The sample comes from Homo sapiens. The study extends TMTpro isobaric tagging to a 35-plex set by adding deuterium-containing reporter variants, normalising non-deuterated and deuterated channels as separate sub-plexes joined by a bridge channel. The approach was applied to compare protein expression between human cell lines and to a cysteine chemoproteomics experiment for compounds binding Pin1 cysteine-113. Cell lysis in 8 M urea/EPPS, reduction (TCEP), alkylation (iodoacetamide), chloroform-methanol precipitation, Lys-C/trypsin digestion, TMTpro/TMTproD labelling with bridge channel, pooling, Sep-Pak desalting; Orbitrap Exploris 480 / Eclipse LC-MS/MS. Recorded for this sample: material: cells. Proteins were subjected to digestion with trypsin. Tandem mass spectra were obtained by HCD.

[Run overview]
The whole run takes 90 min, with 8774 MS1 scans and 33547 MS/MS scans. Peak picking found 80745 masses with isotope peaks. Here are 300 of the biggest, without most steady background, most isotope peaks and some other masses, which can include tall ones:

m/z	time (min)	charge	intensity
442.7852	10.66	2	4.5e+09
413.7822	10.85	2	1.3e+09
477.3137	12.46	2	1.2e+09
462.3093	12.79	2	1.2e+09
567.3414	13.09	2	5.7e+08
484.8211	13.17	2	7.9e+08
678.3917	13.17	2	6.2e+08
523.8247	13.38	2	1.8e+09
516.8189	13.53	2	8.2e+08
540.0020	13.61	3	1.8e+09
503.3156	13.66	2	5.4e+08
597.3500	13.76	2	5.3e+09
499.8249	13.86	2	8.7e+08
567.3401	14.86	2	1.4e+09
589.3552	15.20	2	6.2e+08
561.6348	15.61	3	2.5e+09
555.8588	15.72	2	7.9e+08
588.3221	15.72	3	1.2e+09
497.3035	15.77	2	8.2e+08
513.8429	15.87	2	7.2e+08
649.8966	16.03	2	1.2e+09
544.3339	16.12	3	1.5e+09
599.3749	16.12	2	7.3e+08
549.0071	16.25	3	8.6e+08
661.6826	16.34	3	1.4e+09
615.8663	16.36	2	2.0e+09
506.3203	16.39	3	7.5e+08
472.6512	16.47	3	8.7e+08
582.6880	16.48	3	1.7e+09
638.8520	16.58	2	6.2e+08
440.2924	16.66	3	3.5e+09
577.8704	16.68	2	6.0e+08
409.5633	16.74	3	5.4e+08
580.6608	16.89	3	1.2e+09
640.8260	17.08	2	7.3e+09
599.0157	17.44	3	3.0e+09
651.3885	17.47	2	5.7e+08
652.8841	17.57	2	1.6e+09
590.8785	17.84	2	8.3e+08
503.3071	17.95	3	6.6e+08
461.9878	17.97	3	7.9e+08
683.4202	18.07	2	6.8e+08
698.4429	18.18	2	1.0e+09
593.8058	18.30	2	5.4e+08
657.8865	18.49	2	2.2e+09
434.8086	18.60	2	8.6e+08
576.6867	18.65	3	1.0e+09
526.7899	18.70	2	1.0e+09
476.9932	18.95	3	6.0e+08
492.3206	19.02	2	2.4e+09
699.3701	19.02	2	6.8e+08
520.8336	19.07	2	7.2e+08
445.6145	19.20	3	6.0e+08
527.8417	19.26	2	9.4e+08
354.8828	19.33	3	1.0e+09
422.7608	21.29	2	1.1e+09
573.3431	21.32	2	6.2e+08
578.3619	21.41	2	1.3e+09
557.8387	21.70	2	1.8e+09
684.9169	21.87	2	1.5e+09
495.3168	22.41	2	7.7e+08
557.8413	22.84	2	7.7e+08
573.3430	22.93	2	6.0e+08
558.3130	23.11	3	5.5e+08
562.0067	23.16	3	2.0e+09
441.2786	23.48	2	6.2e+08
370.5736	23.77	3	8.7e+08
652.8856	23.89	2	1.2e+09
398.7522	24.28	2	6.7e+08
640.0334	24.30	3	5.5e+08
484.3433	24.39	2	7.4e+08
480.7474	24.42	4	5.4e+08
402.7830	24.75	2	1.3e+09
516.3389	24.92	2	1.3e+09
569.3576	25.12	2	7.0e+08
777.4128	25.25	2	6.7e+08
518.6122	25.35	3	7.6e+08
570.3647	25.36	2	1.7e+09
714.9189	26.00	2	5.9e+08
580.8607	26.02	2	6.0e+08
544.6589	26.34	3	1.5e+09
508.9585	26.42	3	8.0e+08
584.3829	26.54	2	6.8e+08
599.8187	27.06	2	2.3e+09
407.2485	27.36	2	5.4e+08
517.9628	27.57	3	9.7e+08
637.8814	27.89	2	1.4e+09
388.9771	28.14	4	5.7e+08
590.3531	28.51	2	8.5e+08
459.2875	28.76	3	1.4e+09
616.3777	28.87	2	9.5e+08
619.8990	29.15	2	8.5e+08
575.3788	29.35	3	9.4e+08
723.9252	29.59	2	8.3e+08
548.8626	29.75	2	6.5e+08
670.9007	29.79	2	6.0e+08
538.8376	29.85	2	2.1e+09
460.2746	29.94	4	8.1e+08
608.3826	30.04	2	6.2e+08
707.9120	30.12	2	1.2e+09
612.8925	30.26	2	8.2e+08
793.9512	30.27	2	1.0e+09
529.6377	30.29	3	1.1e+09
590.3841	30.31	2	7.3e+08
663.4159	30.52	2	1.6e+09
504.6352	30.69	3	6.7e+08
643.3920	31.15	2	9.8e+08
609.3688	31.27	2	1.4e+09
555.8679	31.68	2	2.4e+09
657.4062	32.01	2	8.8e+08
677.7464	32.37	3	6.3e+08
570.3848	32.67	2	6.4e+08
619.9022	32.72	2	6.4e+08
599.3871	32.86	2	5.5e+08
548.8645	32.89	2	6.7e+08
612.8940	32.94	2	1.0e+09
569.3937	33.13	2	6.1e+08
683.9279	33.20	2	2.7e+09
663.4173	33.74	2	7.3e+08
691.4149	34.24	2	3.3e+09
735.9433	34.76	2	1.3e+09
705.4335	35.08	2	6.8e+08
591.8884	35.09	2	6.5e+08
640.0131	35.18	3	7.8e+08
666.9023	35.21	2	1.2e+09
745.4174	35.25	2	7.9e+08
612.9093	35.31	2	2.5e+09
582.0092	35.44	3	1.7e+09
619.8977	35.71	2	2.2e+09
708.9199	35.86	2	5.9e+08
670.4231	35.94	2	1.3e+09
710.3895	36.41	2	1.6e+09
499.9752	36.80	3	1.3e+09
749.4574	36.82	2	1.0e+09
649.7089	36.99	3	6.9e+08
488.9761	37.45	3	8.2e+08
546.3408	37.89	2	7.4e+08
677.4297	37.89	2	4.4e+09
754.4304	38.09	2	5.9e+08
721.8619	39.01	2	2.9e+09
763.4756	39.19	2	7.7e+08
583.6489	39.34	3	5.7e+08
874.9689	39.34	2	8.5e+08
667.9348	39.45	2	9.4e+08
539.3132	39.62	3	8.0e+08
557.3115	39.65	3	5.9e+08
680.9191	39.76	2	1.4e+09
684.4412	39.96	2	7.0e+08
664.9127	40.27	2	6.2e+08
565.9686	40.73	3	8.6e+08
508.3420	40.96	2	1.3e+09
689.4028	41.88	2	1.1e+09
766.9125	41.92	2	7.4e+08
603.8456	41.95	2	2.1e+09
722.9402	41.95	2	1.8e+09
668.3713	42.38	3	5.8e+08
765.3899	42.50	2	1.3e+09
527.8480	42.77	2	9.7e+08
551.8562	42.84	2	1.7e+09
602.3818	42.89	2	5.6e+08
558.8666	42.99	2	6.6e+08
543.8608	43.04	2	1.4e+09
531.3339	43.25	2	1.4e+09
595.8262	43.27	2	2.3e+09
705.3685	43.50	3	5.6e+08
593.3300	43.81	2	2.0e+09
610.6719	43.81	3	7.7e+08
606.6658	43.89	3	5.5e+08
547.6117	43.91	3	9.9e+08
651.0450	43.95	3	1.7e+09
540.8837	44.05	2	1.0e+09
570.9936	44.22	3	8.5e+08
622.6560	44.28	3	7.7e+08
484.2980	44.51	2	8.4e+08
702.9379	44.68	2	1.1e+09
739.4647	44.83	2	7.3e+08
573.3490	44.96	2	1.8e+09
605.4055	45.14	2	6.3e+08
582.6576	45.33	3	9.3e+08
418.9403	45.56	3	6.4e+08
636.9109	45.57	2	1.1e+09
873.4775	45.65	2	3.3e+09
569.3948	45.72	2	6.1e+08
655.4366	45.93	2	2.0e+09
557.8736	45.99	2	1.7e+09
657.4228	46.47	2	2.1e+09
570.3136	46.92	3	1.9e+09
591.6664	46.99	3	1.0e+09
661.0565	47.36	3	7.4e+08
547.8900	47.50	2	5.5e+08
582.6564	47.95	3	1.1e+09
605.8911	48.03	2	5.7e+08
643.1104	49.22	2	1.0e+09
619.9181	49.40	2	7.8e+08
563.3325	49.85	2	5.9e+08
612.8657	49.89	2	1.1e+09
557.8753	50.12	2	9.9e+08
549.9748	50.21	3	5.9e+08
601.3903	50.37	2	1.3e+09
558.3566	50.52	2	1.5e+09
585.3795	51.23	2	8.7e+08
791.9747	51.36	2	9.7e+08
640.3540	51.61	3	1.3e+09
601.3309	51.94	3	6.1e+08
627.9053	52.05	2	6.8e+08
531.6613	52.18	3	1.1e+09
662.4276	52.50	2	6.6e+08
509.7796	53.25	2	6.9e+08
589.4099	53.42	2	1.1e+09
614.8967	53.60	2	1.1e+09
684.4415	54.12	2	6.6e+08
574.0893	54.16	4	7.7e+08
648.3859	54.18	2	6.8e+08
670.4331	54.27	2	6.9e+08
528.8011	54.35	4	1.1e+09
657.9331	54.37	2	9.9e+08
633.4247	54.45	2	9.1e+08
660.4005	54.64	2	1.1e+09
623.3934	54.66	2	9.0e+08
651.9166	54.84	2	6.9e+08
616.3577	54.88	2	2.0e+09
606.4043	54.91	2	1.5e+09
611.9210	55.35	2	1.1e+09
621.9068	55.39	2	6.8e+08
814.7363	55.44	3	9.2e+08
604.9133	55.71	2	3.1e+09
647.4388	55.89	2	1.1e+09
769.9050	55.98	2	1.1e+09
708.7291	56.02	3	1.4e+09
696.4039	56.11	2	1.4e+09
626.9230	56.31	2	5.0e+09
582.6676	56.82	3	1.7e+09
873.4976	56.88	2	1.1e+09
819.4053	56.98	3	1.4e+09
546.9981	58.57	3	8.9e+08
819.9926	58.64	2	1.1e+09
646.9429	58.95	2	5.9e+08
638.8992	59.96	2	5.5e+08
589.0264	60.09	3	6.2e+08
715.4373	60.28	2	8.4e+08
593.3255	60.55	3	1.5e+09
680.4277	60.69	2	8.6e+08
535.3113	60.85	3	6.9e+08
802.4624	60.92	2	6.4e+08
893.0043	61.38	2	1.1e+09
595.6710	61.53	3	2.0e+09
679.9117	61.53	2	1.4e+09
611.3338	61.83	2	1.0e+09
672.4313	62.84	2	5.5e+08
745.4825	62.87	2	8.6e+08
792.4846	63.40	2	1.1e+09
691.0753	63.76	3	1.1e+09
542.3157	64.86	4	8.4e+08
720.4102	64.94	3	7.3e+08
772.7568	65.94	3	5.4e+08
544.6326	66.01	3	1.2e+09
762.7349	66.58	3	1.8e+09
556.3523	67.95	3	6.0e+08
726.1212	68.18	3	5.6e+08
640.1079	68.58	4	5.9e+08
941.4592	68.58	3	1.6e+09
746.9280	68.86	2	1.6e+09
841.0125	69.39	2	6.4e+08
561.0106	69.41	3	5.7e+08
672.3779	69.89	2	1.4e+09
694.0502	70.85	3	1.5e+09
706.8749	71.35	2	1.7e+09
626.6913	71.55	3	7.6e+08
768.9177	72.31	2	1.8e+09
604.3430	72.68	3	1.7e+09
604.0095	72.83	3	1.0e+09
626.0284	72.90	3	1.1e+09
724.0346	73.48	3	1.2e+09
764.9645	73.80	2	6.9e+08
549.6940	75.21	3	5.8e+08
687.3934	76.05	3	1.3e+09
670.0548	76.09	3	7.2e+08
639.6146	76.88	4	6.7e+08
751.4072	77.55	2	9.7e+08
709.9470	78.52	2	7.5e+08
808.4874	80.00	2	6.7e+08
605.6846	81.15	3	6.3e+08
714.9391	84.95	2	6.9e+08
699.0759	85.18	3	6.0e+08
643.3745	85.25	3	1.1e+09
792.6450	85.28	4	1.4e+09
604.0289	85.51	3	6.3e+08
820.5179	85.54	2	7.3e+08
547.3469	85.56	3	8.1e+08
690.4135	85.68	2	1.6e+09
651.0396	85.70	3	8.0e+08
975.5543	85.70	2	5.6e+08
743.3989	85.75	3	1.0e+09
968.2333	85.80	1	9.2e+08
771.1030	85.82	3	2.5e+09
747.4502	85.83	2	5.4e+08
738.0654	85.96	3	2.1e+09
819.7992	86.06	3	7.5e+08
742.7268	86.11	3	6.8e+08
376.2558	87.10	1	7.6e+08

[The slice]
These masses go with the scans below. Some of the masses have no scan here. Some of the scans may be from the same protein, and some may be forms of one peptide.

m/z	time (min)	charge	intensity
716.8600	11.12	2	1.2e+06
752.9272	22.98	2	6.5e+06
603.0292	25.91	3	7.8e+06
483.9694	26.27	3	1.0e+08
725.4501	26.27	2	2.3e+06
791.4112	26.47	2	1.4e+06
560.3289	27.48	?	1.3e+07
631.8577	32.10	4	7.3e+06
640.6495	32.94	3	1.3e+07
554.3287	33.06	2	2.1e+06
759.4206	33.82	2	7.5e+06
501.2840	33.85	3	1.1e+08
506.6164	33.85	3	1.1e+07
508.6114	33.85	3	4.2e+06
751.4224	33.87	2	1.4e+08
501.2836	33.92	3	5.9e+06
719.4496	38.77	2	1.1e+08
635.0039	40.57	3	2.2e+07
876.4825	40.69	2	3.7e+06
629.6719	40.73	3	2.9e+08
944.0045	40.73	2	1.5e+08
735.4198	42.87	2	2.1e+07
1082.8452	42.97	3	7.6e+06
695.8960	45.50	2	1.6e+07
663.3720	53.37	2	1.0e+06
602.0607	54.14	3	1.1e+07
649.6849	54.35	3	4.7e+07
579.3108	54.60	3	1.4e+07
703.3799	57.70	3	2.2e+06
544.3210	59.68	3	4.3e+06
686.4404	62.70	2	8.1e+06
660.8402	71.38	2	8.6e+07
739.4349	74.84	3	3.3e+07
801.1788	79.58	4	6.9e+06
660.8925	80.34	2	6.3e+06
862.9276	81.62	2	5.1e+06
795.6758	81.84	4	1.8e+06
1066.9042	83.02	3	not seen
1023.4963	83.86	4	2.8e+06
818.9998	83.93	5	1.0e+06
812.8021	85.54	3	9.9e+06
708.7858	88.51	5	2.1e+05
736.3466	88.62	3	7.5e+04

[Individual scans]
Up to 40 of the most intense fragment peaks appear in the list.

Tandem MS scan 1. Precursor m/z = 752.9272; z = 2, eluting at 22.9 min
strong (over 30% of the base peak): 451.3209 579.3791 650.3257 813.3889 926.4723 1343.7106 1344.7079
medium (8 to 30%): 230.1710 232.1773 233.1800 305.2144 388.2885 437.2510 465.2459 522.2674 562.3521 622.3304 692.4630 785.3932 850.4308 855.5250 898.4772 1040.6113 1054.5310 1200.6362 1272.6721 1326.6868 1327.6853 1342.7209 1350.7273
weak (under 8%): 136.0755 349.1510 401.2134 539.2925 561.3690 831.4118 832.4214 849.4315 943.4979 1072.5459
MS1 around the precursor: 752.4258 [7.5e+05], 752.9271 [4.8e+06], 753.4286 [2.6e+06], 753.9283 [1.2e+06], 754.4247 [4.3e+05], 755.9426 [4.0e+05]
Plausible peptides:
  [TMTpro]-C[Carbamidomethyl]GQYIQK[TMTpro]	0.99
Protein: Myoferlin (MYOF, Q9NZM1)
Fragment ions: y1 (451.3209), y2 (579.3791), y3 (692.4630), y4 (855.5250), y6 (1040.6113), b1 (465.2459), b2 (522.2674), b3 (650.3257), b4 (813.3889), b5 (926.4723), b6 (1054.5310), y2-H2O (561.3690), y2-NH3 (562.3521), a1 (437.2510), a3 (622.3304), a4 (785.3932), a5 (898.4772), int(GQY) (349.1510), imm Y (136.0755), intact tag (305.2144)

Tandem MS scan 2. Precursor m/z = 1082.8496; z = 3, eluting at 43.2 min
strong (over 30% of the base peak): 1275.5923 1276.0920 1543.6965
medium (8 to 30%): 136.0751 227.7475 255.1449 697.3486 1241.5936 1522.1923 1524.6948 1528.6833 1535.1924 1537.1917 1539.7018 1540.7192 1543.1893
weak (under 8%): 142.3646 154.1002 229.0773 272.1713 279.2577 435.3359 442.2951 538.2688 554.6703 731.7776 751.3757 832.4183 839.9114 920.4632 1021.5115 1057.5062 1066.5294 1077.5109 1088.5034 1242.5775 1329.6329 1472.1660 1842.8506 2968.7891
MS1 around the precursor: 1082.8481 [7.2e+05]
Plausible peptides:
  [TMTpro]-GGYDGYRPSFSNTPNSGYTQSQFSAPR selected as M+1	0.25
  [TMTpro]-GGYDGYRPSFSNTPN[Deamidated]SGYTQSQFSAPR	0.15
  [TMTpro]-GGYDGYRPSFSN[Deamidated]TPNSGYTQSQFSAPR	0.15
Deamidation and a 13C precursor both add about 1 Da.
Protein: Caprin-1 (CAPRIN1, Q14444), if the peptide is right
Fragment ions for the leading candidate: y2 (272.1713), y8 (920.4632), y9 (1021.5115), y11 (1241.5936), y14 (1539.7018), b4 (697.3486), y2-NH3 (255.1449), imm Y (136.0751)

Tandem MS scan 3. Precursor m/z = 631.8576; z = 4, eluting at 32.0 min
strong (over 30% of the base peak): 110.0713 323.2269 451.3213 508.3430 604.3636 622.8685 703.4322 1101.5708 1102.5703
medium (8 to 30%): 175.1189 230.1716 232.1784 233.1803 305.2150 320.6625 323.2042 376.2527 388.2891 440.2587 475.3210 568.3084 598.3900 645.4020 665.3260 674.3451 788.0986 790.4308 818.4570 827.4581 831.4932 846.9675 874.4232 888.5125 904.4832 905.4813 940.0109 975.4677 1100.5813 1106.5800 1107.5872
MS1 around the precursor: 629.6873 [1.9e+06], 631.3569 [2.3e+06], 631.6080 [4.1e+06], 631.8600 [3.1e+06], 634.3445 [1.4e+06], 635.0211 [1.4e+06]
Plausible peptides: unassigned

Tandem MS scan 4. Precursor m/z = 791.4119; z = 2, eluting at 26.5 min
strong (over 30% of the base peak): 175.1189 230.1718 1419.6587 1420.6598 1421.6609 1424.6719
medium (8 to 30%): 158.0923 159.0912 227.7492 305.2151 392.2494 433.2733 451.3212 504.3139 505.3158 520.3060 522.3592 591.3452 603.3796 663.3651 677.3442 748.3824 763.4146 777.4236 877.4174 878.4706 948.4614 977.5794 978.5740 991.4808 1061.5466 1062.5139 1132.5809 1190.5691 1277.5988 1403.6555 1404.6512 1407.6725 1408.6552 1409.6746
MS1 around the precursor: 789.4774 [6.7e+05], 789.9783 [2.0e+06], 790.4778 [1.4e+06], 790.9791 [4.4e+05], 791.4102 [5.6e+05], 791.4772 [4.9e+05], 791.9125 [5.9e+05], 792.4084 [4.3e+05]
Plausible peptides:
  [TMTpro]-SGAAWTC[Carbamidomethyl]QQLR	0.99
Protein: Large ribosomal subunit protein uL29m (MRPL47, Q9HD33)
Fragment ions: y1 (175.1189), y7 (991.4808), y8 (1062.5139), y10 (1190.5691), b1 (392.2494), b3 (520.3060), b4 (591.3452), b5 (777.4236), b6 (878.4706), y1-NH3 (158.0923), b9-NH3 (1277.5988), imm W (159.0912), intact tag (305.2151)

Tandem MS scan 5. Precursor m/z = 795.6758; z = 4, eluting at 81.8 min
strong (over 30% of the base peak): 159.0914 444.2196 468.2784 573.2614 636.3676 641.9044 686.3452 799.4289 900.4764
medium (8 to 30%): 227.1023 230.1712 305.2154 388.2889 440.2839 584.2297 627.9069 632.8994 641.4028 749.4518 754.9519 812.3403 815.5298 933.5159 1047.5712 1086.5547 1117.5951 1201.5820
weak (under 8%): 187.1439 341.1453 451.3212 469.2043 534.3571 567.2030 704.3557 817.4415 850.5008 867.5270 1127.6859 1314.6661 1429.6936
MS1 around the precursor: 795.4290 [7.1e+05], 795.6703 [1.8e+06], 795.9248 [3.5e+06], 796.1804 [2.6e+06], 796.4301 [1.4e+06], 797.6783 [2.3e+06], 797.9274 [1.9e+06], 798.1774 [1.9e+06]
Plausible peptides: no peptide assigned

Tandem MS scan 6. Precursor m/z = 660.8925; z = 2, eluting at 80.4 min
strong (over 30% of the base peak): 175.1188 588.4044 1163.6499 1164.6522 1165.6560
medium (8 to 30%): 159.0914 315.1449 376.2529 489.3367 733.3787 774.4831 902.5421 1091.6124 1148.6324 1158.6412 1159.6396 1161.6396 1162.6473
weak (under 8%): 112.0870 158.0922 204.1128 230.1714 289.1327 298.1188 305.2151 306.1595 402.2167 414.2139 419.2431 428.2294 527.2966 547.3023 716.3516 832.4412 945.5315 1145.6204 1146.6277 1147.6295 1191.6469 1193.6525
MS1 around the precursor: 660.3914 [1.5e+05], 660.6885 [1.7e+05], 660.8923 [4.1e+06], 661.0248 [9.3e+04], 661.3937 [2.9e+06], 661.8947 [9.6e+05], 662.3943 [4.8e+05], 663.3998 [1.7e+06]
Plausible peptides:
  [TMTpro]-ALVWQLMR	0.99
Protein: Plastin-3 (PLS3, P13797) (or a close relative)
Fragment ions: y1 (175.1188), y2 (306.1595), y3 (419.2431), y4 (547.3023), y5 (733.3787), y7 (945.5315), b1 (376.2529), b2 (489.3367), b3 (588.4044), b4 (774.4831), b5 (902.5421), y1-NH3 (158.0922), y2-NH3 (289.1327), y3-NH3 (402.2167), y5-NH3 (716.3516), int(VWQ) (414.2139), int(WQL) (428.2294), int(LVWQ) (527.2966), imm R-NH3 (112.0870), imm W (159.0914), intact tag (305.2151)

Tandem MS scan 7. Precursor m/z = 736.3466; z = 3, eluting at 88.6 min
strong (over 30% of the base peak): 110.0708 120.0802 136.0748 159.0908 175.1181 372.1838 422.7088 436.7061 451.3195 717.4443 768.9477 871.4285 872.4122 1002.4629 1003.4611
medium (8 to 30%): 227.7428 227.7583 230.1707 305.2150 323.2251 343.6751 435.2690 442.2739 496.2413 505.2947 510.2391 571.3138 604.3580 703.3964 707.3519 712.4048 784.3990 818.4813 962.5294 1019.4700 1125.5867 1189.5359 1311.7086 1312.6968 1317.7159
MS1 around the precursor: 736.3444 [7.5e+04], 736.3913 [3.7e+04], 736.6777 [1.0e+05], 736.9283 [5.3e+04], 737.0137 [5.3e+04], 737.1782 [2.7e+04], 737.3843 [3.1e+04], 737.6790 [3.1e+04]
Plausible peptides:
  [TMTpro]-HEDGEFWMSFSDFLR	0.99
Protein: Calpain-2 catalytic subunit (CAPN2, P17655)
Fragment ions: y1 (175.1181), y3 (435.2690), y6 (784.3990), y7 (871.4285), y8 (1002.4629), b1 (442.2739), b2 (571.3138), b3 2+ (343.6751), b4 2+ (372.1838), b5 (872.4122), b5 2+ (436.7061), b6 (1019.4700), b6 2+ (510.2391), imm H (110.0708), imm F (120.0802), imm W (159.0908), intact tag (305.2150)

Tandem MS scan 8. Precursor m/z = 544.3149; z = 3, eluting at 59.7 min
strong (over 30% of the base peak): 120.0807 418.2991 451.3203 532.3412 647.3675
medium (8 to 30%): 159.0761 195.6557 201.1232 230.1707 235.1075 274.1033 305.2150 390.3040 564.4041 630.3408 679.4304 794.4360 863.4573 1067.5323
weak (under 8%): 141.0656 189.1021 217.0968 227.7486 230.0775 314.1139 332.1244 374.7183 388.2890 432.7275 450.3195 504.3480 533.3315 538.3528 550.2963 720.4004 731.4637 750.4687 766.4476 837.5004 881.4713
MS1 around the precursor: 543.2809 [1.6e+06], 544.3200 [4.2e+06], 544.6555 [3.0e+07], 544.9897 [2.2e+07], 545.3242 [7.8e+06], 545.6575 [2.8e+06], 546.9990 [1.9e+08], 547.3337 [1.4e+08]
Plausible peptides:
  [TMTpro]-INN[Deamidated]FSADIK[TMTpro]	0.90
  [TMTpro]-IN[Deamidated]NFSADIK[TMTpro]	0.05
Positional isomers that this scan does not fully resolve.
Protein: Plastin-3 (PLS3, P13797)
Fragment ions for the leading candidate: y1 (451.3203), y2 (564.4041), y3 (679.4304), y4 (750.4687), y5 (837.5004), y7 2+ (550.2963), b1 (418.2991), b2 (532.3412), b3 (647.3675), b4 (794.4360), b5 (881.4713), b7 (1067.5323), b3-NH3 (630.3408), b5-H2O (863.4573), a1 (390.3040), a2 (504.3480), int(SA-H2O) (141.0656), int(SA) (159.0761), int(FS-H2O) (217.0968), int(NN[Deamidated]) (230.0775), int(FS) (235.1075), int(SAD) (274.1033), imm F (120.0807), intact tag (305.2150)

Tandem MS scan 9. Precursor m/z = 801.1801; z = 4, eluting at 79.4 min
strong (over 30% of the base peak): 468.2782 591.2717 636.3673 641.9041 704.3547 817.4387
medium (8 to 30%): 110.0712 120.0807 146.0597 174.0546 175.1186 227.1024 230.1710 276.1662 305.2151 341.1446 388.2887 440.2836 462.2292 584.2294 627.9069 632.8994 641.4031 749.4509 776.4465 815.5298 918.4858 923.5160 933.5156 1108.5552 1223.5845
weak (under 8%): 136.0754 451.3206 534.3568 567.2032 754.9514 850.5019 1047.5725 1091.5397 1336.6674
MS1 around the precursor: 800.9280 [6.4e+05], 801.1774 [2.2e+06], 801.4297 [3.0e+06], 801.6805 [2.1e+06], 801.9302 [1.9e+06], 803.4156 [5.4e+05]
Plausible peptides:
  [TMTpro]-YPALTK[TMTpro]PENQDIDW[Trp->Kynurenin]TLLEGETR	0.90
Protein: Plastin-3 (PLS3, P13797)
Fragment ions: y1 (175.1186), y2 (276.1662), y4 (462.2292), y5 (591.2717), y6 (704.3547), y7 (817.4387), y8 (918.4858), y9 (1108.5552), y10 (1223.5845), y11 (1336.6674), b1 (468.2782), b3 (636.3673), b4 (749.4509), b5 (850.5019), b6 2+ (641.9041), b8 2+ (754.9514), b11 2+ (933.5156), b13 2+ (1047.5725), y9-NH3 (1091.5397), b6-H2O 2+ (632.8994), a1 (440.2836), int(PE) (227.1024), int(PEN) (341.1446), int(TK[TMTpro]) (534.3568), int(PENQD) (584.2294), int(PALTK[TMTpro]) (815.5298), imm Y (136.0754), intact tag (305.2151)

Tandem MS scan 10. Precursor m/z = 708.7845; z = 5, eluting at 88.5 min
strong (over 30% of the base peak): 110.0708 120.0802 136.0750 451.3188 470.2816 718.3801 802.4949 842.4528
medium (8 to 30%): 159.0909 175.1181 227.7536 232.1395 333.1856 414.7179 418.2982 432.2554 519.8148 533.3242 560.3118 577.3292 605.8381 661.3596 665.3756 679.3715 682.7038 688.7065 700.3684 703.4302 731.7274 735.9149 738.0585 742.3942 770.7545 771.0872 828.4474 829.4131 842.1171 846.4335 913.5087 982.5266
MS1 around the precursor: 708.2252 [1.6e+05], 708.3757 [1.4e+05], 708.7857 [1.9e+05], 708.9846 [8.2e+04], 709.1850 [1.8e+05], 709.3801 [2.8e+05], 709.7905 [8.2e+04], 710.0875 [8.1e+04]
Plausible peptides:
  [TMTpro]-IDLGVHVDGFIANVAHTFVVDVAQGTQVTGR	0.99
Protein: Proliferation-associated protein 2G4 (PA2G4, Q9UQ80)
Fragment ions: y1 (175.1181), y2 (232.1395), y3 (333.1856), y4 (432.2554), y5 (560.3118), y6 (661.3596), y7 (718.3801), y8 (846.4335), b1 (418.2982), b2 (533.3242), b4 (703.4302), b5 (802.4949), b6 2+ (470.2816), b7 2+ (519.8148), b8 2+ (577.3292), b9 2+ (605.8381), b10 2+ (679.3715), b11 2+ (735.9149), b13 2+ (828.4474), b15 2+ (913.5087), b17 3+ (688.7065), b19 3+ (770.7545), b21 3+ (842.1171), y7-H2O (700.3684), y8-NH3 (829.4131), y8-H2O 2+ (414.7179), imm H (110.0708), imm F (120.0802), b19 3+ isotope (771.0872), b21 3+ isotope (842.4528)

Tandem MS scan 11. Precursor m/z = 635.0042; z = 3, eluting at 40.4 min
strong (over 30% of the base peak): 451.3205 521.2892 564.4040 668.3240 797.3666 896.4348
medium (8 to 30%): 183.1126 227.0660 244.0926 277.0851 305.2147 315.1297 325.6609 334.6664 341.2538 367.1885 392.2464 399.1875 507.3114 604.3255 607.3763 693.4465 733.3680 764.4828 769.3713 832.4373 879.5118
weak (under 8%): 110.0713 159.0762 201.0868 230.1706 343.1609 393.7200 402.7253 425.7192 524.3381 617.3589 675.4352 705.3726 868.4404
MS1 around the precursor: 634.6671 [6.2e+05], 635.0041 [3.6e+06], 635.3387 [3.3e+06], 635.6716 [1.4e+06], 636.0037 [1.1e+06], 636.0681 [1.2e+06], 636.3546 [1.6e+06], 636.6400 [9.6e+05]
Plausible peptides:
  [TMTpro]-SEM[Oxidation]EVQDAELK[TMTpro]	0.99
Protein: Proliferation-associated protein 2G4 (PA2G4, Q9UQ80)
Fragment ions: y1 (451.3205), y2 (564.4040), y3 (693.4465), y4 (764.4828), y5 (879.5118), b1 (392.2464), b2 (521.2892), b3 (668.3240), b4 (797.3666), b5 (896.4348), y3-H2O (675.4352), b3-CH4SO (604.3255), b4-CH4SO (733.3680), b5-CH4SO (832.4373), a4 (769.3713), a5 (868.4404), int(AE) (201.0868), int(QD) (244.0926), int(EM[Oxidation]) (277.0851), int(QDA) (315.1297), int(VQD) (343.1609), intact tag (305.2147)

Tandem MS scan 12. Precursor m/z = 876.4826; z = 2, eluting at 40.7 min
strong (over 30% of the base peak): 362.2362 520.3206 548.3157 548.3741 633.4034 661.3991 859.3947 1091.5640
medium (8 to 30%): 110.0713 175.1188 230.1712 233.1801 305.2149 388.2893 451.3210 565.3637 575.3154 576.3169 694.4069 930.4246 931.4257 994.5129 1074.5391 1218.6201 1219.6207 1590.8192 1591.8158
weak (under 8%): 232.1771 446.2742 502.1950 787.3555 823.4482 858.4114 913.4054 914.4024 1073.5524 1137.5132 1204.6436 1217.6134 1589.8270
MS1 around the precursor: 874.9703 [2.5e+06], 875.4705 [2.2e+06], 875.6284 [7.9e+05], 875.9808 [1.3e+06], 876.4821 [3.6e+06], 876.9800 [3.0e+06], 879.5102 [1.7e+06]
Plausible peptides:
  [TMTpro]-GWIPGNEENK[TMTpro]	0.99
Protein: Myoferlin (MYOF, Q9NZM1)
Fragment ions: y1 (451.3210), y2 (565.3637), y3 (694.4069), y4 (823.4482), y6 (994.5129), y7 (1091.5640), y8 (1204.6436), b1 (362.2362), b2 (548.3157), b3 (661.3991), y7-H2O (1073.5524), y7-NH3 (1074.5391), a2 (520.3206), a3 (633.4034), intact tag (305.2149)

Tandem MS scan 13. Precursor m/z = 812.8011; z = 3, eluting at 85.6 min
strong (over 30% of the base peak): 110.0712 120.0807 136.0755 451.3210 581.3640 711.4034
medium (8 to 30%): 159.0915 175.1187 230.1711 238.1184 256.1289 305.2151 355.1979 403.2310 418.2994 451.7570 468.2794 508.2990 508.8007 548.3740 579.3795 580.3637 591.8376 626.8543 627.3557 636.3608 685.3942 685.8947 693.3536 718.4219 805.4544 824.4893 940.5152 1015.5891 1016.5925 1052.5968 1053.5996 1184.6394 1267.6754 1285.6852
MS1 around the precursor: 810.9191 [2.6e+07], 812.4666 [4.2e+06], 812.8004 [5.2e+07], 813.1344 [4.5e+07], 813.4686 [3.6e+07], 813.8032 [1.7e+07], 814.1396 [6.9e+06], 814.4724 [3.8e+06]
Plausible peptides:
  [TMTpro]-YIHSPLPSAVLQ[Deamidated]IMEK[TMTpro] selected as M+1	0.75
  [TMTpro]-YIHSPLPSAVLQIMEK[TMTpro] selected as M+2	0.10
Deamidation and a 13C precursor both add about 1 Da.
Protein: Sacsin (SACS, Q9NZJ4)
Fragment ions for the leading candidate: y1 (451.3210), y2 (580.3637), y3 (711.4034), y4 (824.4893), b1 (468.2794), b2 (581.3640), b3 (718.4219), b4 (805.4544), b4 2+ (403.2310), b5 2+ (451.7570), b6 (1015.5891), b6 2+ (508.2990), b10 2+ (685.3942), b9-H2O 2+ (626.8543), int(PSA-H2O) (238.1184), int(PSA) (256.1289), int(PSAV) (355.1979), imm H (110.0712), imm Y (136.0755), intact tag (305.2151), b6 2+ isotope (508.8007), b9-H2O 2+ isotope (627.3557), b10 2+ isotope (685.8947), b6 isotope (1016.5925)

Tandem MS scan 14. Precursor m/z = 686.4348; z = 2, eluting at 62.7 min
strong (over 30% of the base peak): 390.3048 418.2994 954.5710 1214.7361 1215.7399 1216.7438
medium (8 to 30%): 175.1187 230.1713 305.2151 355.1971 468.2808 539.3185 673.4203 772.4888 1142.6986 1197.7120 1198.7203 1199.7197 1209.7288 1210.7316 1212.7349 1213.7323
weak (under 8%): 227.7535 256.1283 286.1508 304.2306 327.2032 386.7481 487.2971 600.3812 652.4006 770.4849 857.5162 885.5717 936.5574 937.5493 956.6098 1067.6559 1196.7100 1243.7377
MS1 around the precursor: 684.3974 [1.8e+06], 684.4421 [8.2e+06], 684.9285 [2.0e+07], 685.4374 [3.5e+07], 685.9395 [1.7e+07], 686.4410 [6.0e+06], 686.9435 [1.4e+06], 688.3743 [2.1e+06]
Plausible peptides:
  [TMTpro]-LPSAVIALQR	0.99
Protein: IQ calmodulin-binding motif-containing protein 1 (IQCB1, Q15051)
Fragment ions: y1 (175.1187), y4 (487.2971), y5 (600.3812), y7 (770.4849), y8 (857.5162), y9 (954.5710), b1 (418.2994), b4 (673.4203), b5 (772.4888), b6 (885.5717), b7 (956.6098), y2-NH3 (286.1508), y9-H2O (936.5574), y9-NH3 (937.5493), a1 (390.3048), int(PSA) (256.1283), int(PSAV) (355.1971), int(PSAVI) (468.2808), int(PSAVIA) (539.3185), intact tag (305.2151)

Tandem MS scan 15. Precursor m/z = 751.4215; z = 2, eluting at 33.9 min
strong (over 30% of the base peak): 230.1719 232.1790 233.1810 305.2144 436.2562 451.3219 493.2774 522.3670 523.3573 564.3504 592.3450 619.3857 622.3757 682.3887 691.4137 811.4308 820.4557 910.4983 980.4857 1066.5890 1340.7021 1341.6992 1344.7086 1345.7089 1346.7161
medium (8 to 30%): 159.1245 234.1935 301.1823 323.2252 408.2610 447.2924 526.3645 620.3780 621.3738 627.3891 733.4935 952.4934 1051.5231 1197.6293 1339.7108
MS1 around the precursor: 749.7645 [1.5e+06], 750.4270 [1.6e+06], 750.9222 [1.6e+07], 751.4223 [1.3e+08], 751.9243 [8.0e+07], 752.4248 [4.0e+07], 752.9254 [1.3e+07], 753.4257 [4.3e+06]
Plausible peptides:
  [TMTpro]-MGVVEC[Carbamidomethyl]AK[TMTpro]	0.99
Protein: Proliferation-associated protein 2G4 (PA2G4, Q9UQ80)
Fragment ions: y1 (451.3219), y3 (682.3887), y4 (811.4308), y5 (910.4983), y7 (1066.5890), b1 (436.2562), b2 (493.2774), b3 (592.3450), b4 (691.4137), b5 (820.4557), b6 (980.4857), b7 (1051.5231), a1 (408.2610), a3 (564.3504), a6 (952.4934), intact tag (305.2144)

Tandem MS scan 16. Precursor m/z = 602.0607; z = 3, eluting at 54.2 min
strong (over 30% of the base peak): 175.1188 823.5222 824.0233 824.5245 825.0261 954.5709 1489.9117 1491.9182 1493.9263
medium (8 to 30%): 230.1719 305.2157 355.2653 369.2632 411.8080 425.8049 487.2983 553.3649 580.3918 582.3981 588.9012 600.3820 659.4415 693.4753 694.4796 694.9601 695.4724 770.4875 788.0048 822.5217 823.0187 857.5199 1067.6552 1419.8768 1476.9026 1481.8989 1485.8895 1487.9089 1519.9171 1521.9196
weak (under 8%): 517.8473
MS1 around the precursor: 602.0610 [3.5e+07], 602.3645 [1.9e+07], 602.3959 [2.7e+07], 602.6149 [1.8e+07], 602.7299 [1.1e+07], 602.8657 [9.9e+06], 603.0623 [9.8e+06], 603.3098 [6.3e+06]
Relative to scan 14, the neutral mass is about 432.31 Da heavier. Recurring here: scan 14's y1, y4, y5, y7, y8 and y9.
Plausible peptides:
  [TMTpro]-K[TMTpro]LPSAVIALQR	0.99
Protein: IQ calmodulin-binding motif-containing protein 1 (IQCB1, Q15051)
Fragment ions: y1 (175.1188), y4 (487.2983), y5 (600.3820), y7 (770.4875), y8 (857.5199), y9 (954.5709), y10 (1067.6552), b1 2+ (369.2632), b2 2+ (425.8049), b4 2+ (517.8473), b5 2+ (553.3649), b7 2+ (659.4415), b8 2+ (694.9601), intact tag (305.2157)

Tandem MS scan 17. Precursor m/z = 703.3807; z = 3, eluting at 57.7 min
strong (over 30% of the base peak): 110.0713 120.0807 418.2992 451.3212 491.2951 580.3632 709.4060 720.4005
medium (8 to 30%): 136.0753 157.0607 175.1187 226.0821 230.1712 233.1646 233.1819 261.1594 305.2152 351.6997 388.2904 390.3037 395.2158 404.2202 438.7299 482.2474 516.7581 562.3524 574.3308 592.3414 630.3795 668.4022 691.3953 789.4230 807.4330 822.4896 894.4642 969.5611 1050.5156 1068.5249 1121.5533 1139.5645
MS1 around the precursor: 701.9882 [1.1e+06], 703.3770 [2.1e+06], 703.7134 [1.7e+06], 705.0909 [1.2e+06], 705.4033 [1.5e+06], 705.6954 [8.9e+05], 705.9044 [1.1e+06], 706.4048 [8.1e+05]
Plausible peptides:
  [TMTpro]-WTQSSSSAFLEEK[TMTpro]	0.99
Protein: Sacsin (SACS, Q9NZJ4)
Fragment ions: y1 (451.3212), y2 (580.3632), y3 (709.4060), y4 (822.4896), y5 (969.5611), b1 (491.2951), b2 (592.3414), b3 (720.4005), b4 (807.4330), b5 (894.4642), b7 (1068.5249), b8 (1139.5645), y2-H2O (562.3524), y3-H2O (691.3953), b2-H2O (574.3308), b4-H2O (789.4230), b7-H2O (1050.5156), b8-H2O (1121.5533), int(FL-CO) (233.1646), int(FL) (261.1594), imm F (120.0807), intact tag (305.2152)

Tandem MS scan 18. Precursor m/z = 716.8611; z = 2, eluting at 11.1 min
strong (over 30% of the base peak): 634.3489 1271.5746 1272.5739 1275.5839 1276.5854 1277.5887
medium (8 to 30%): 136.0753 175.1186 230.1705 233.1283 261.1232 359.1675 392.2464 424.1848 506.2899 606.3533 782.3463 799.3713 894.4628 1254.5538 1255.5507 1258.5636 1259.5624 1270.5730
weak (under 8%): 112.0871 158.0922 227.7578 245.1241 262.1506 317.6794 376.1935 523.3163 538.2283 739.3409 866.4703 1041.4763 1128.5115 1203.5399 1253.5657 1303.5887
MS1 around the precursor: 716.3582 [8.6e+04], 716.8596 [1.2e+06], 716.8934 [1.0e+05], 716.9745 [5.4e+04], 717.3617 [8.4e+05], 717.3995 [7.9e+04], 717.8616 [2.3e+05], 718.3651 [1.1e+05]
Plausible peptides:
  [TMTpro]-SNQPYYNSR	0.99
Protein: Caprin-1 (CAPRIN1, Q14444)
Fragment ions: y1 (175.1186), y2 (262.1506), y3 (376.1935), y6 (799.3713), y8 (1041.4763), b1 (392.2464), b2 (506.2899), b3 (634.3489), b5 (894.4628), y1-NH3 (158.0922), y2-NH3 (245.1241), y3-NH3 (359.1675), y4-H2O 2+ (261.1232), y6-NH3 (782.3463), a3 (606.3533), a5 (866.4703), int(PYY) (424.1848), int(PYYN) (538.2283), imm R-NH3 (112.0871), imm Y (136.0753)

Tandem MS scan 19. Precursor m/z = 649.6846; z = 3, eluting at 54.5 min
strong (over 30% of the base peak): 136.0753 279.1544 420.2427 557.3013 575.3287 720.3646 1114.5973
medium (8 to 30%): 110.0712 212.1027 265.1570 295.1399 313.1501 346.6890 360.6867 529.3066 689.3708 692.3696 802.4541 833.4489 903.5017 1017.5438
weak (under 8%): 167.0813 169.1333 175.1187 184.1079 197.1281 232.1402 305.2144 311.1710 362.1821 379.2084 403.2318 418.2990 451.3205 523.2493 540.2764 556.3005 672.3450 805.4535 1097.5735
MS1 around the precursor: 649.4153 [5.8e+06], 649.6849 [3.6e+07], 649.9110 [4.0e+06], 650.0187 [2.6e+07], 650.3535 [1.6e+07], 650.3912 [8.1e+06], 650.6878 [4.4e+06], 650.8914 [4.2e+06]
Plausible peptides:
  [TMTpro]-DHYIPNTLNPVFGR	0.99
Protein: Myoferlin (MYOF, Q9NZM1)
Fragment ions: y1 (175.1187), y2 (232.1402), y3 (379.2084), y5 (575.3287), y6 (689.3708), y7 (802.4541), y8 (903.5017), y9 (1017.5438), y10 (1114.5973), b1 (420.2427), b2 (557.3013), b2 2+ (279.1544), b3 (720.3646), b3 2+ (360.6867), b4 (833.4489), y3-NH3 (362.1821), y6-NH3 (672.3450), y10-NH3 (1097.5735), a2 (529.3066), a3 (692.3696), a4 (805.4535), int(PV-CO) (169.1333), int(PN-CO) (184.1079), int(PV) (197.1281), int(PN) (212.1027), int(PNT-H2O) (295.1399), int(NPV) (311.1710), int(PNT) (313.1501), int(PNTLN) (540.2764), imm H (110.0712), imm Y (136.0753), intact tag (305.2144)

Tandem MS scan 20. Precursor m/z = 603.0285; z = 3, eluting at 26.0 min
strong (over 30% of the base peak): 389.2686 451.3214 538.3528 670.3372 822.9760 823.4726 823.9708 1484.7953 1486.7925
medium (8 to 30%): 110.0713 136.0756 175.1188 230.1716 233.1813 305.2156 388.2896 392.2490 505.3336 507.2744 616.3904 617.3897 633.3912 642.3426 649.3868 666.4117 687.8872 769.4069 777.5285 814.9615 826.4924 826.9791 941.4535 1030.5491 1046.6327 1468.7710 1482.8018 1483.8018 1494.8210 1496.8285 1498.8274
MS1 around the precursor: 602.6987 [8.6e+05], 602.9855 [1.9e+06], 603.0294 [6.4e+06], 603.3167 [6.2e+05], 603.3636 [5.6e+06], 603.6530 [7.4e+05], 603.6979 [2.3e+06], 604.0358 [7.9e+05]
Plausible peptides:
  [TMTpro]-SLQQGPDGLRK[TMTpro]	0.99
Protein: TRIO and F-actin-binding protein (TRIOBP, Q9H2D6)
Fragment ions: y1 (451.3214), y4 (777.5285), y4 2+ (389.2686), y7 (1046.6327), b1 (392.2490), b2 (505.3336), b3 (633.3912), b7 (1030.5491), intact tag (305.2156)

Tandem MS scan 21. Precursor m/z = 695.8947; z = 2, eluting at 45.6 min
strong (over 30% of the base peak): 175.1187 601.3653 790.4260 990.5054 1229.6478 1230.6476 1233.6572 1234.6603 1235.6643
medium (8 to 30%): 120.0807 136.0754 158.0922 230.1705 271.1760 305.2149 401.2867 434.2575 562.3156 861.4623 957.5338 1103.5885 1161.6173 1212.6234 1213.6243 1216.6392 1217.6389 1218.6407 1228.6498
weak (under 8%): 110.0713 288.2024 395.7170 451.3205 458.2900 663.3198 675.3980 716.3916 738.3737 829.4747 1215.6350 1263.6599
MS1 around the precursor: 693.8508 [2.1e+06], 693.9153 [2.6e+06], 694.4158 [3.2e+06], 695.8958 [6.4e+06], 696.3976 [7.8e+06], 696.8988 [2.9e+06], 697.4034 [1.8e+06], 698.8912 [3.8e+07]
Plausible peptides:
  [TMTpro]-EQLDAELLR	0.99
Protein: DNA-directed RNA polymerase I subunit RPA43 (POLR1F, Q3B726)
Fragment ions: y1 (175.1187), y2 (288.2024), y3 (401.2867), y5 (601.3653), y6 (716.3916), y7 (829.4747), y8 (957.5338), b1 (434.2575), b2 (562.3156), b3 (675.3980), b4 (790.4260), b5 (861.4623), b6 (990.5054), b7 (1103.5885), y1-NH3 (158.0922), y2-NH3 (271.1760), intact tag (305.2149)

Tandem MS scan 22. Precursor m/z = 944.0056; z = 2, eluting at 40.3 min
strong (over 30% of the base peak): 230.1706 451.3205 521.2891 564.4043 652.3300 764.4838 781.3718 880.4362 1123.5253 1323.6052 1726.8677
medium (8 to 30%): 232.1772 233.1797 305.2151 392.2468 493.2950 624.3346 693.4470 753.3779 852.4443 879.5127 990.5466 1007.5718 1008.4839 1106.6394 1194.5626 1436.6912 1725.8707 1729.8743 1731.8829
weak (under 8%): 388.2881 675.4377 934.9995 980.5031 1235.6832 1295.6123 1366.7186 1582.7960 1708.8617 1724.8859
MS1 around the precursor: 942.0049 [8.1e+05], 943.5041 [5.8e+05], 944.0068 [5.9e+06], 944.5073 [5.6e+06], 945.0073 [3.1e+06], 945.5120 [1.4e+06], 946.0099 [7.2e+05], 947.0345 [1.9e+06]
Compared with scan 11, this peptide measures about 15.99 Da lighter. The peaks in common include that scan's b1, b2, y1, y2, y3, y4 and y5. Shifted by that mass: that scan's b3 to 652.3300, b4 to 781.3718, b5 to 880.4362.
Plausible peptides:
  [TMTpro]-SEMEVQDAELK[TMTpro]	0.99
Protein: Proliferation-associated protein 2G4 (PA2G4, Q9UQ80)
Fragment ions: y1 (451.3205), y2 (564.4043), y3 (693.4470), y4 (764.4838), y5 (879.5127), y6 (1007.5718), y7 (1106.6394), y8 (1235.6832), y9 (1366.7186), b1 (392.2468), b2 (521.2891), b3 (652.3300), b4 (781.3718), b5 (880.4362), b7 (1123.5253), b8 (1194.5626), b9 (1323.6052), b10 (1436.6912), y3-H2O (675.4377), y6-NH3 (990.5466), a2 (493.2950), a3 (624.3346), a4 (753.3779), a5 (852.4443), a9 (1295.6123), p-H2O 2+ (934.9995), intact tag (305.2151)

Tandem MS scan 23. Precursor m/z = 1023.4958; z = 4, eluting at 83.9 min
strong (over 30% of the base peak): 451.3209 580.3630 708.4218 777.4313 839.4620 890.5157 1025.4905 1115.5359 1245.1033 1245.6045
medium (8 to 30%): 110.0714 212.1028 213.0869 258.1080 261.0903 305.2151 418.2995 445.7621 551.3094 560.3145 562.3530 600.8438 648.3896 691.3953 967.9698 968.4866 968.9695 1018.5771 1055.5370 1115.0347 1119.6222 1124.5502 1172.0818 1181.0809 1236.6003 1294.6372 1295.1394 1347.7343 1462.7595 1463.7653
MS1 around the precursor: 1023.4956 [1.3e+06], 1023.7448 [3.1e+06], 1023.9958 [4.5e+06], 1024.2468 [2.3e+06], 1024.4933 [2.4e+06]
Plausible peptides:
  [TMTpro]-LTEELQTVEN[Deamidated]GYHDNPTLEVMETSSEMQEK[TMTpro]	0.98
Protein: Podocalyxin (PODXL, O00592)
Fragment ions: y1 (451.3209), y2 (580.3630), y3 (708.4218), y4 (839.4620), y6 (1055.5370), b1 (418.2995), b3 (648.3896), b4 (777.4313), b5 (890.5157), b6 (1018.5771), b7 (1119.6222), b9 (1347.7343), b10 (1462.7595), b14 2+ (967.9698), b19 2+ (1245.1033), b20 2+ (1294.6372), y2-H2O (562.3530), y3-NH3 (691.3953), y7-H2O (1124.5502), b17-H2O 2+ (1115.0347), b17-NH3 2+ (1115.5359), b19-NH3 2+ (1236.6003), int(NP) (212.1028), int(QE) (258.1080), int(ME) (261.0903), imm H (110.0714), intact tag (305.2151), b19 2+ isotope (1245.6045), b20 2+ isotope (1295.1394), b10 isotope (1463.7653)

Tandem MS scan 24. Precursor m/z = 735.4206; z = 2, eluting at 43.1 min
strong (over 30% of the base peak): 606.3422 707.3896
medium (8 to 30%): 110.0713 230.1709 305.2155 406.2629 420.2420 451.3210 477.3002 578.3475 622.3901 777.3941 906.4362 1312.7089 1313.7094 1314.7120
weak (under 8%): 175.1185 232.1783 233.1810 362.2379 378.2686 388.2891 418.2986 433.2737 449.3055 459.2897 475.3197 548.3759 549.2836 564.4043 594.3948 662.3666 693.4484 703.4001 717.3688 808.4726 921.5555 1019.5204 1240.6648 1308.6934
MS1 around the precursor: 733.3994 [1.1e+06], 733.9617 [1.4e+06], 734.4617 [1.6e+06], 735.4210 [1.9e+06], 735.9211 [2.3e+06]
Plausible peptides:
  [TMTpro]-DELDELK[TMTpro]	0.99
Protein: Plastin-3 (PLS3, P13797)
Fragment ions: y1 (451.3210), y2 (564.4043), y3 (693.4484), y4 (808.4726), y5 (921.5555), b1 (420.2420), b2 (549.2836), b3 (662.3666), b4 (777.3941), b5 (906.4362), b6 (1019.5204), intact tag (305.2155)

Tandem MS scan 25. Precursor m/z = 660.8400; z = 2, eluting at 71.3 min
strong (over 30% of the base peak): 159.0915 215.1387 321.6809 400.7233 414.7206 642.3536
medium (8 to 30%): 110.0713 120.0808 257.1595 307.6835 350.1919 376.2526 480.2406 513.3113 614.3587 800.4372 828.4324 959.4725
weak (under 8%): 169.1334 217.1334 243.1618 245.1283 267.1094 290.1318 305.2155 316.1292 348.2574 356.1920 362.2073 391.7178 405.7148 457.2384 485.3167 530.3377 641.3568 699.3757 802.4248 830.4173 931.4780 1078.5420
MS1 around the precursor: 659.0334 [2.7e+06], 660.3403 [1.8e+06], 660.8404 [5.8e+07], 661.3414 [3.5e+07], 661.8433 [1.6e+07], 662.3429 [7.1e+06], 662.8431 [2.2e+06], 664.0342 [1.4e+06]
Plausible peptides:
  [TMTpro]-AHEWMFPV	0.99
Protein: Branched-chain-amino-acid aminotransferase, mitochondrial (BCAT2, O15382)
Fragment ions: y2 (215.1387), y3 (362.2073), b1 (376.2526), b2 (513.3113), b3 (642.3536), b4 (828.4324), b4 2+ (414.7206), b5 (959.4725), b5 2+ (480.2406), b4-H2O 2+ (405.7148), a1 (348.2574), a2 (485.3167), a3 (614.3587), a4 (800.4372), a5 (931.4780), int(FP-CO) (217.1334), int(FP) (245.1283), int(HE) (267.1094), int(EW) (316.1292), imm H (110.0713), imm F (120.0808), imm W (159.0915), intact tag (305.2155)

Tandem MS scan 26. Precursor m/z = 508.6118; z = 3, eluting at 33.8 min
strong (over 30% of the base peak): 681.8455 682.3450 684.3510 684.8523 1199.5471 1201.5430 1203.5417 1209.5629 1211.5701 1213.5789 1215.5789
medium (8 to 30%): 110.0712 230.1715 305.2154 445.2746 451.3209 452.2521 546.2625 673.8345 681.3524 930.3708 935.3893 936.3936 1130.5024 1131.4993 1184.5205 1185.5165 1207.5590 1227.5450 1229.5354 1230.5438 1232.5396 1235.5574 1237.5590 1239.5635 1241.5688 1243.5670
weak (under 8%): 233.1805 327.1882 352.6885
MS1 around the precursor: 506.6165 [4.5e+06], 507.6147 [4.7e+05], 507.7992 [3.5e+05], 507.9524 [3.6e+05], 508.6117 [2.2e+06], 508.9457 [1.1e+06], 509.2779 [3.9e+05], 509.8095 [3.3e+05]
Plausible peptides: no confident match

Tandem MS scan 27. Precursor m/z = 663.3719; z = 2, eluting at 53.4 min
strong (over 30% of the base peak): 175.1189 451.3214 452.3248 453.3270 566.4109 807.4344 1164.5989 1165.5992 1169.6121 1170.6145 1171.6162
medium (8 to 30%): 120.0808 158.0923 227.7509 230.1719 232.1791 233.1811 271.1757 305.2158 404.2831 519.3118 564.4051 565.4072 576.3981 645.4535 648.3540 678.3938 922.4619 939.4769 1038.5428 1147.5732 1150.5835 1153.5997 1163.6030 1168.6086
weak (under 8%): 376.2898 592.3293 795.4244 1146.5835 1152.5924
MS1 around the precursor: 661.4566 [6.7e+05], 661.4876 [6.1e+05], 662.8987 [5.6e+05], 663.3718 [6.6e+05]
Plausible peptides:
  [TMTpro]-VDEFSGVLR	0.99
Protein: Sacsin (SACS, Q9NZJ4)
Fragment ions: y1 (175.1189), y6 (678.3938), y7 (807.4344), y8 (922.4619), b1 (404.2831), b2 (519.3118), b3 (648.3540), b4 (795.4244), b6 (939.4769), b7 (1038.5428), y1-NH3 (158.0923), y2-NH3 (271.1757), a1 (376.2898), imm F (120.0808), intact tag (305.2158)

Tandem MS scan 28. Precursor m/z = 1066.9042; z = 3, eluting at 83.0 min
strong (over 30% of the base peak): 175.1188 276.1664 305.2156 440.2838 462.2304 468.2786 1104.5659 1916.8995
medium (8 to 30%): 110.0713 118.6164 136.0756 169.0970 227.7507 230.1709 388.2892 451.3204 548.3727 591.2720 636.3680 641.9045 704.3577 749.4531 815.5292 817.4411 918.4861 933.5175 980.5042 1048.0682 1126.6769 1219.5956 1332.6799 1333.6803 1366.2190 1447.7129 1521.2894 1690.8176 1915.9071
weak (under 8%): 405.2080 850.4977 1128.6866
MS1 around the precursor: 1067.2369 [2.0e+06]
Plausible peptides:
  [TMTpro]-YPALTK[TMTpro]PENQDIDWTLLEGETR selected as M+1	0.65
  [TMTpro]-YPALTK[TMTpro]PEN[Deamidated]QDIDWTLLEGETR	0.20
  [TMTpro]-YPALTK[TMTpro]PENQ[Deamidated]DIDWTLLEGETR	0.05
Protein: Plastin-3 (PLS3, P13797)
Fragment ions for the leading candidate: y1 (175.1188), y2 (276.1664), y3 (405.2080), y4 (462.2304), y5 (591.2720), y6 (704.3577), y7 (817.4411), y8 (918.4861), y9 (1104.5659), y10 (1219.5956), y11 (1332.6799), y12 (1447.7129), y16 (1915.9071), b1 (468.2786), b3 (636.3680), b4 (749.4531), b5 (850.4977), b6 2+ (641.9045), b11 2+ (933.5175), a1 (440.2838), int(PA) (169.0970), int(PALTK[TMTpro]) (815.5292), imm Y (136.0756), intact tag (305.2156), y11 isotope (1333.6803), y16 isotope (1916.8995)

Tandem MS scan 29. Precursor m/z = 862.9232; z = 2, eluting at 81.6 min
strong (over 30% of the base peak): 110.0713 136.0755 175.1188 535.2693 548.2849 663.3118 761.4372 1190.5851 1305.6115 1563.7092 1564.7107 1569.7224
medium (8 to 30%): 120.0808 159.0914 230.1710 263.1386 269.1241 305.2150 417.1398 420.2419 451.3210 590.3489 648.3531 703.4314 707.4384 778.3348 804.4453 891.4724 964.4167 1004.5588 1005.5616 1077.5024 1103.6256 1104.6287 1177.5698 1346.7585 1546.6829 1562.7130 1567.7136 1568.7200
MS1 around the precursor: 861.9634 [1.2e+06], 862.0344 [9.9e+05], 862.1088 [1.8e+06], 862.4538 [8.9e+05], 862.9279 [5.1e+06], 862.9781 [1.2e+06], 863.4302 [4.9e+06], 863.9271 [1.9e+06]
Plausible peptides:
  [TMTpro]-DDILWDDMLER	0.90
Protein: Sacsin (SACS, Q9NZJ4)
Fragment ions: y1 (175.1188), y4 (548.2849), y5 (663.3118), y6 (778.3348), y7 (964.4167), y8 (1077.5024), y9 (1190.5851), y10 (1305.6115), b1 (420.2419), b2 (535.2693), b3 (648.3531), b4 (761.4372), b7 (1177.5698), int(WDD) (417.1398), imm W (159.0914), intact tag (305.2150)

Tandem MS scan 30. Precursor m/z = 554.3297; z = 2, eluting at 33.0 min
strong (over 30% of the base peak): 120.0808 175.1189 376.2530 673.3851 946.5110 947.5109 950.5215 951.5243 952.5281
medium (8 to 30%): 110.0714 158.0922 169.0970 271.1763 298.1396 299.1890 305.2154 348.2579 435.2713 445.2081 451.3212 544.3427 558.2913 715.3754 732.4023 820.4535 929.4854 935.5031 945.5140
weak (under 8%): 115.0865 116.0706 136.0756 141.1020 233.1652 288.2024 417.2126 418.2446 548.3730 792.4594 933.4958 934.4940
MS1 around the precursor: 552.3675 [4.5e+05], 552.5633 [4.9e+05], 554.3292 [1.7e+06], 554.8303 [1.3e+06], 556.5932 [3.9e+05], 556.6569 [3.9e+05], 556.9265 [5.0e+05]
Plausible peptides:
  [TMTpro]-APAEFIR	0.99
Protein: Sacsin (SACS, Q9NZJ4)
Fragment ions: y1 (175.1189), y2 (288.2024), y3 (435.2713), y6 (732.4023), b1 (376.2530), b3 (544.3427), b4 (673.3851), b5 (820.4535), y1-NH3 (158.0922), y2-NH3 (271.1763), y3-NH3 (418.2446), y6-NH3 (715.3754), a1 (348.2579), a5 (792.4594), int(PAE) (298.1396), int(PAEF) (445.2081), int(PAEFI) (558.2913), imm F (120.0808), intact tag (305.2154)

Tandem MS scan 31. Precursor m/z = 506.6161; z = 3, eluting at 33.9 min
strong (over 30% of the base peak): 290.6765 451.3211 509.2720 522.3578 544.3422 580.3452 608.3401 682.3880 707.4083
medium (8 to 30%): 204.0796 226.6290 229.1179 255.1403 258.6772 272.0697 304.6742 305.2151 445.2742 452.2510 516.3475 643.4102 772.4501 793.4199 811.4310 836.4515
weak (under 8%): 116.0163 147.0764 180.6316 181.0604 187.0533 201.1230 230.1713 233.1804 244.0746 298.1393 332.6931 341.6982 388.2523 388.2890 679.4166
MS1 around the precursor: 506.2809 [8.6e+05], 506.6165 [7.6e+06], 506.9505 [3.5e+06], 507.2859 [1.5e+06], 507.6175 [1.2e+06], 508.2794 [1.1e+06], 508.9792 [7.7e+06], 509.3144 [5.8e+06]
Compared with scan 15, the neutral mass is about 16.00 Da heavier. Recurring here: scan 15's y1, y3 and y4. Shifted by that mass: scan 15's b1 to 452.2510, b2 to 509.2720, b3 to 608.3401, b4 to 707.4083, b5 to 836.4515.
Plausible peptides:
  [TMTpro]-M[Oxidation]GVVEC[Carbamidomethyl]AK[TMTpro]	0.99
Protein: Proliferation-associated protein 2G4 (PA2G4, Q9UQ80)
Fragment ions: y1 (451.3211), y2 (522.3578), y3 (682.3880), y3 2+ (341.6982), y4 (811.4310), b1 (452.2510), b2 (509.2720), b3 (608.3401), b4 (707.4083), b5 (836.4515), y4-H2O (793.4199), b2-CH4SO (445.2742), b3-CH4SO (544.3422), b4-CH4SO (643.4102), b5-CH4SO (772.4501), a3 (580.3452), a4 (679.4166), int(VE-CO) (201.1230), int(VE) (229.1179), intact tag (305.2151)

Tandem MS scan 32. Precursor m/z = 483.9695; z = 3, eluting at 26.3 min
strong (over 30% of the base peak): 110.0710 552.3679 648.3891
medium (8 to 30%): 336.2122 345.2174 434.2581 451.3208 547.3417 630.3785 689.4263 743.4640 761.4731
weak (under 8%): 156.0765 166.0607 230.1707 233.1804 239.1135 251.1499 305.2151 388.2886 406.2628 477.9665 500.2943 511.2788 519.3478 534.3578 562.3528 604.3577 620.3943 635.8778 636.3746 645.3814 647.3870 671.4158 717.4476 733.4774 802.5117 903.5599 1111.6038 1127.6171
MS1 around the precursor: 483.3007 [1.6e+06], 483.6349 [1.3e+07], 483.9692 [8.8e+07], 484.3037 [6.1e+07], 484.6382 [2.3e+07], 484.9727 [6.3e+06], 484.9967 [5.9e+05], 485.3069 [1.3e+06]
Plausible peptides:
  [TMTpro]-EITIHTK[TMTpro]	0.99
Protein: Podocalyxin (PODXL, O00592)
Fragment ions: y1 (451.3208), y2 (552.3679), y3 (689.4263), y3 2+ (345.2174), y4 (802.5117), y5 (903.5599), b1 (434.2581), b2 (547.3417), b3 (648.3891), b4 (761.4731), b6 2+ (500.2943), y2-H2O (534.3578), y3-H2O (671.4158), y3-H2O 2+ (336.2122), b3-H2O (630.3785), b4-H2O (743.4640), a1 (406.2628), a2 (519.3478), a3 (620.3943), a4 (733.4774), p-H2O 3+ (477.9665), int(HT) (239.1135), int(IH) (251.1499), imm H (110.0710), intact tag (305.2151)

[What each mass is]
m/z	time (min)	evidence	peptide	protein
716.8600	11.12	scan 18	[TMTpro]-SNQPYYNSR	CAPRIN1
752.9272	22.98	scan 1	[TMTpro]-C[Carbamidomethyl]GQYIQK[TMTpro]	MYOF
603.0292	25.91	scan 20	[TMTpro]-SLQQGPDGLRK[TMTpro]	TRIOBP
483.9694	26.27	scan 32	[TMTpro]-EITIHTK[TMTpro]	PODXL
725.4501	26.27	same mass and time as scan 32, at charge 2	[TMTpro]-EITIHTK[TMTpro]	PODXL
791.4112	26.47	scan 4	[TMTpro]-SGAAWTC[Carbamidomethyl]QQLR	MRPL47
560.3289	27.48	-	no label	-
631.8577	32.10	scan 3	no label	-
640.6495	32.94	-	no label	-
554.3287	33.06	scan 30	[TMTpro]-APAEFIR	SACS
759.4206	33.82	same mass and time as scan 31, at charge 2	[TMTpro]-M[Oxidation]GVVEC[Carbamidomethyl]AK[TMTpro]	PA2G4
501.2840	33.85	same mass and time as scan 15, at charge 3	[TMTpro]-MGVVEC[Carbamidomethyl]AK[TMTpro]	PA2G4
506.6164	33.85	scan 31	[TMTpro]-M[Oxidation]GVVEC[Carbamidomethyl]AK[TMTpro]	PA2G4
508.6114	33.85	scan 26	no label	-
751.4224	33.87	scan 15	[TMTpro]-MGVVEC[Carbamidomethyl]AK[TMTpro]	PA2G4
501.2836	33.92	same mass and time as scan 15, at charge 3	[TMTpro]-MGVVEC[Carbamidomethyl]AK[TMTpro]	PA2G4
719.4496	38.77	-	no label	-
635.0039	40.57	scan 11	[TMTpro]-SEM[Oxidation]EVQDAELK[TMTpro]	PA2G4
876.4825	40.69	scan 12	[TMTpro]-GWIPGNEENK[TMTpro]	MYOF
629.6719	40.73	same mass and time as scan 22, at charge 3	[TMTpro]-SEMEVQDAELK[TMTpro]	PA2G4
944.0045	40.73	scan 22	[TMTpro]-SEMEVQDAELK[TMTpro]	PA2G4
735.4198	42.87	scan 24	[TMTpro]-DELDELK[TMTpro]	PLS3
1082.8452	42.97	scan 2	[TMTpro]-GGYDGYRPSFSNTPNSGYTQSQFSAPR selected as M+1 (only a guess)	CAPRIN1, if the peptide is right
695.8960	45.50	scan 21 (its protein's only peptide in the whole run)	[TMTpro]-EQLDAELLR	POLR1F (rests on one peptide)
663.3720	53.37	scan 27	[TMTpro]-VDEFSGVLR	SACS
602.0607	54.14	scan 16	[TMTpro]-K[TMTpro]LPSAVIALQR	IQCB1
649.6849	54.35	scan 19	[TMTpro]-DHYIPNTLNPVFGR	MYOF
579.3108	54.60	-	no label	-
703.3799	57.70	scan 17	[TMTpro]-WTQSSSSAFLEEK[TMTpro]	SACS
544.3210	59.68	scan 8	[TMTpro]-INN[Deamidated]FSADIK[TMTpro] (site uncertain)	PLS3
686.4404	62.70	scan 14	[TMTpro]-LPSAVIALQR	IQCB1
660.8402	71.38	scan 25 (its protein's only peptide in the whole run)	[TMTpro]-AHEWMFPV	BCAT2 (rests on one peptide)
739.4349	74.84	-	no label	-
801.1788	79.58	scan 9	[TMTpro]-YPALTK[TMTpro]PENQDIDW[Trp->Kynurenin]TLLEGETR	PLS3
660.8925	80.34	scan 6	[TMTpro]-ALVWQLMR	PLS3 (or a close relative)
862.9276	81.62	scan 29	[TMTpro]-DDILWDDMLER	SACS
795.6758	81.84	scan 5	no label	-
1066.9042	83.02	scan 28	[TMTpro]-YPALTK[TMTpro]PENQDIDWTLLEGETR selected as M+1 (modification uncertain)	PLS3
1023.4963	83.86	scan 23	[TMTpro]-LTEELQTVEN[Deamidated]GYHDNPTLEVMETSSEMQEK[TMTpro]	PODXL
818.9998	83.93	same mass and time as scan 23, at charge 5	[TMTpro]-LTEELQTVEN[Deamidated]GYHDNPTLEVMETSSEMQEK[TMTpro]	PODXL
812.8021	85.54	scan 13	[TMTpro]-YIHSPLPSAVLQ[Deamidated]IMEK[TMTpro] selected as M+1 (uncertain)	SACS
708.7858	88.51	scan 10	[TMTpro]-IDLGVHVDGFIANVAHTFVVDVAQGTQVTGR	PA2G4
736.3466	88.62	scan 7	[TMTpro]-HEDGEFWMSFSDFLR	CAPN2

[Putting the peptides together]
- Scans 1, 12 and 19: 3 peptides of Myoferlin (MYOF, Q9NZM1). These scans cover residues 1467-1473, 1591-1604 and 1819-1828 of its 2061 residues.
- Scans 6, 8, 9, 24 and 28: 4 peptides of Plastin-3 (PLS3, P13797). These scans cover residues 12-18, 289-297, 377-398 and 496-503 of its 630 residues. 1 of the peptides could also come from a close relative.
- Scans 10, 11, 15, 22 and 31: 3 peptides of Proliferation-associated protein 2G4 (PA2G4, Q9UQ80). These scans cover residues 108-138, 291-298 and 345-355 of its 394 residues.
- Scans 13, 17, 27, 29 and 30: 5 peptides of Sacsin (SACS, Q9NZJ4). These scans cover residues 867-882, 2085-2093, 2156-2166, 3444-3456 and 3659-3665 of its 4579 residues.
- Scans 14 and 16: 2 peptides of IQ calmodulin-binding motif-containing protein 1 (IQCB1, Q15051). These scans cover residues 316-326 of its 598 residues.
- Scans 23 and 32: 2 peptides of Podocalyxin (PODXL, O00592). These scans cover residues 412-418 and 496-525 of its 558 residues.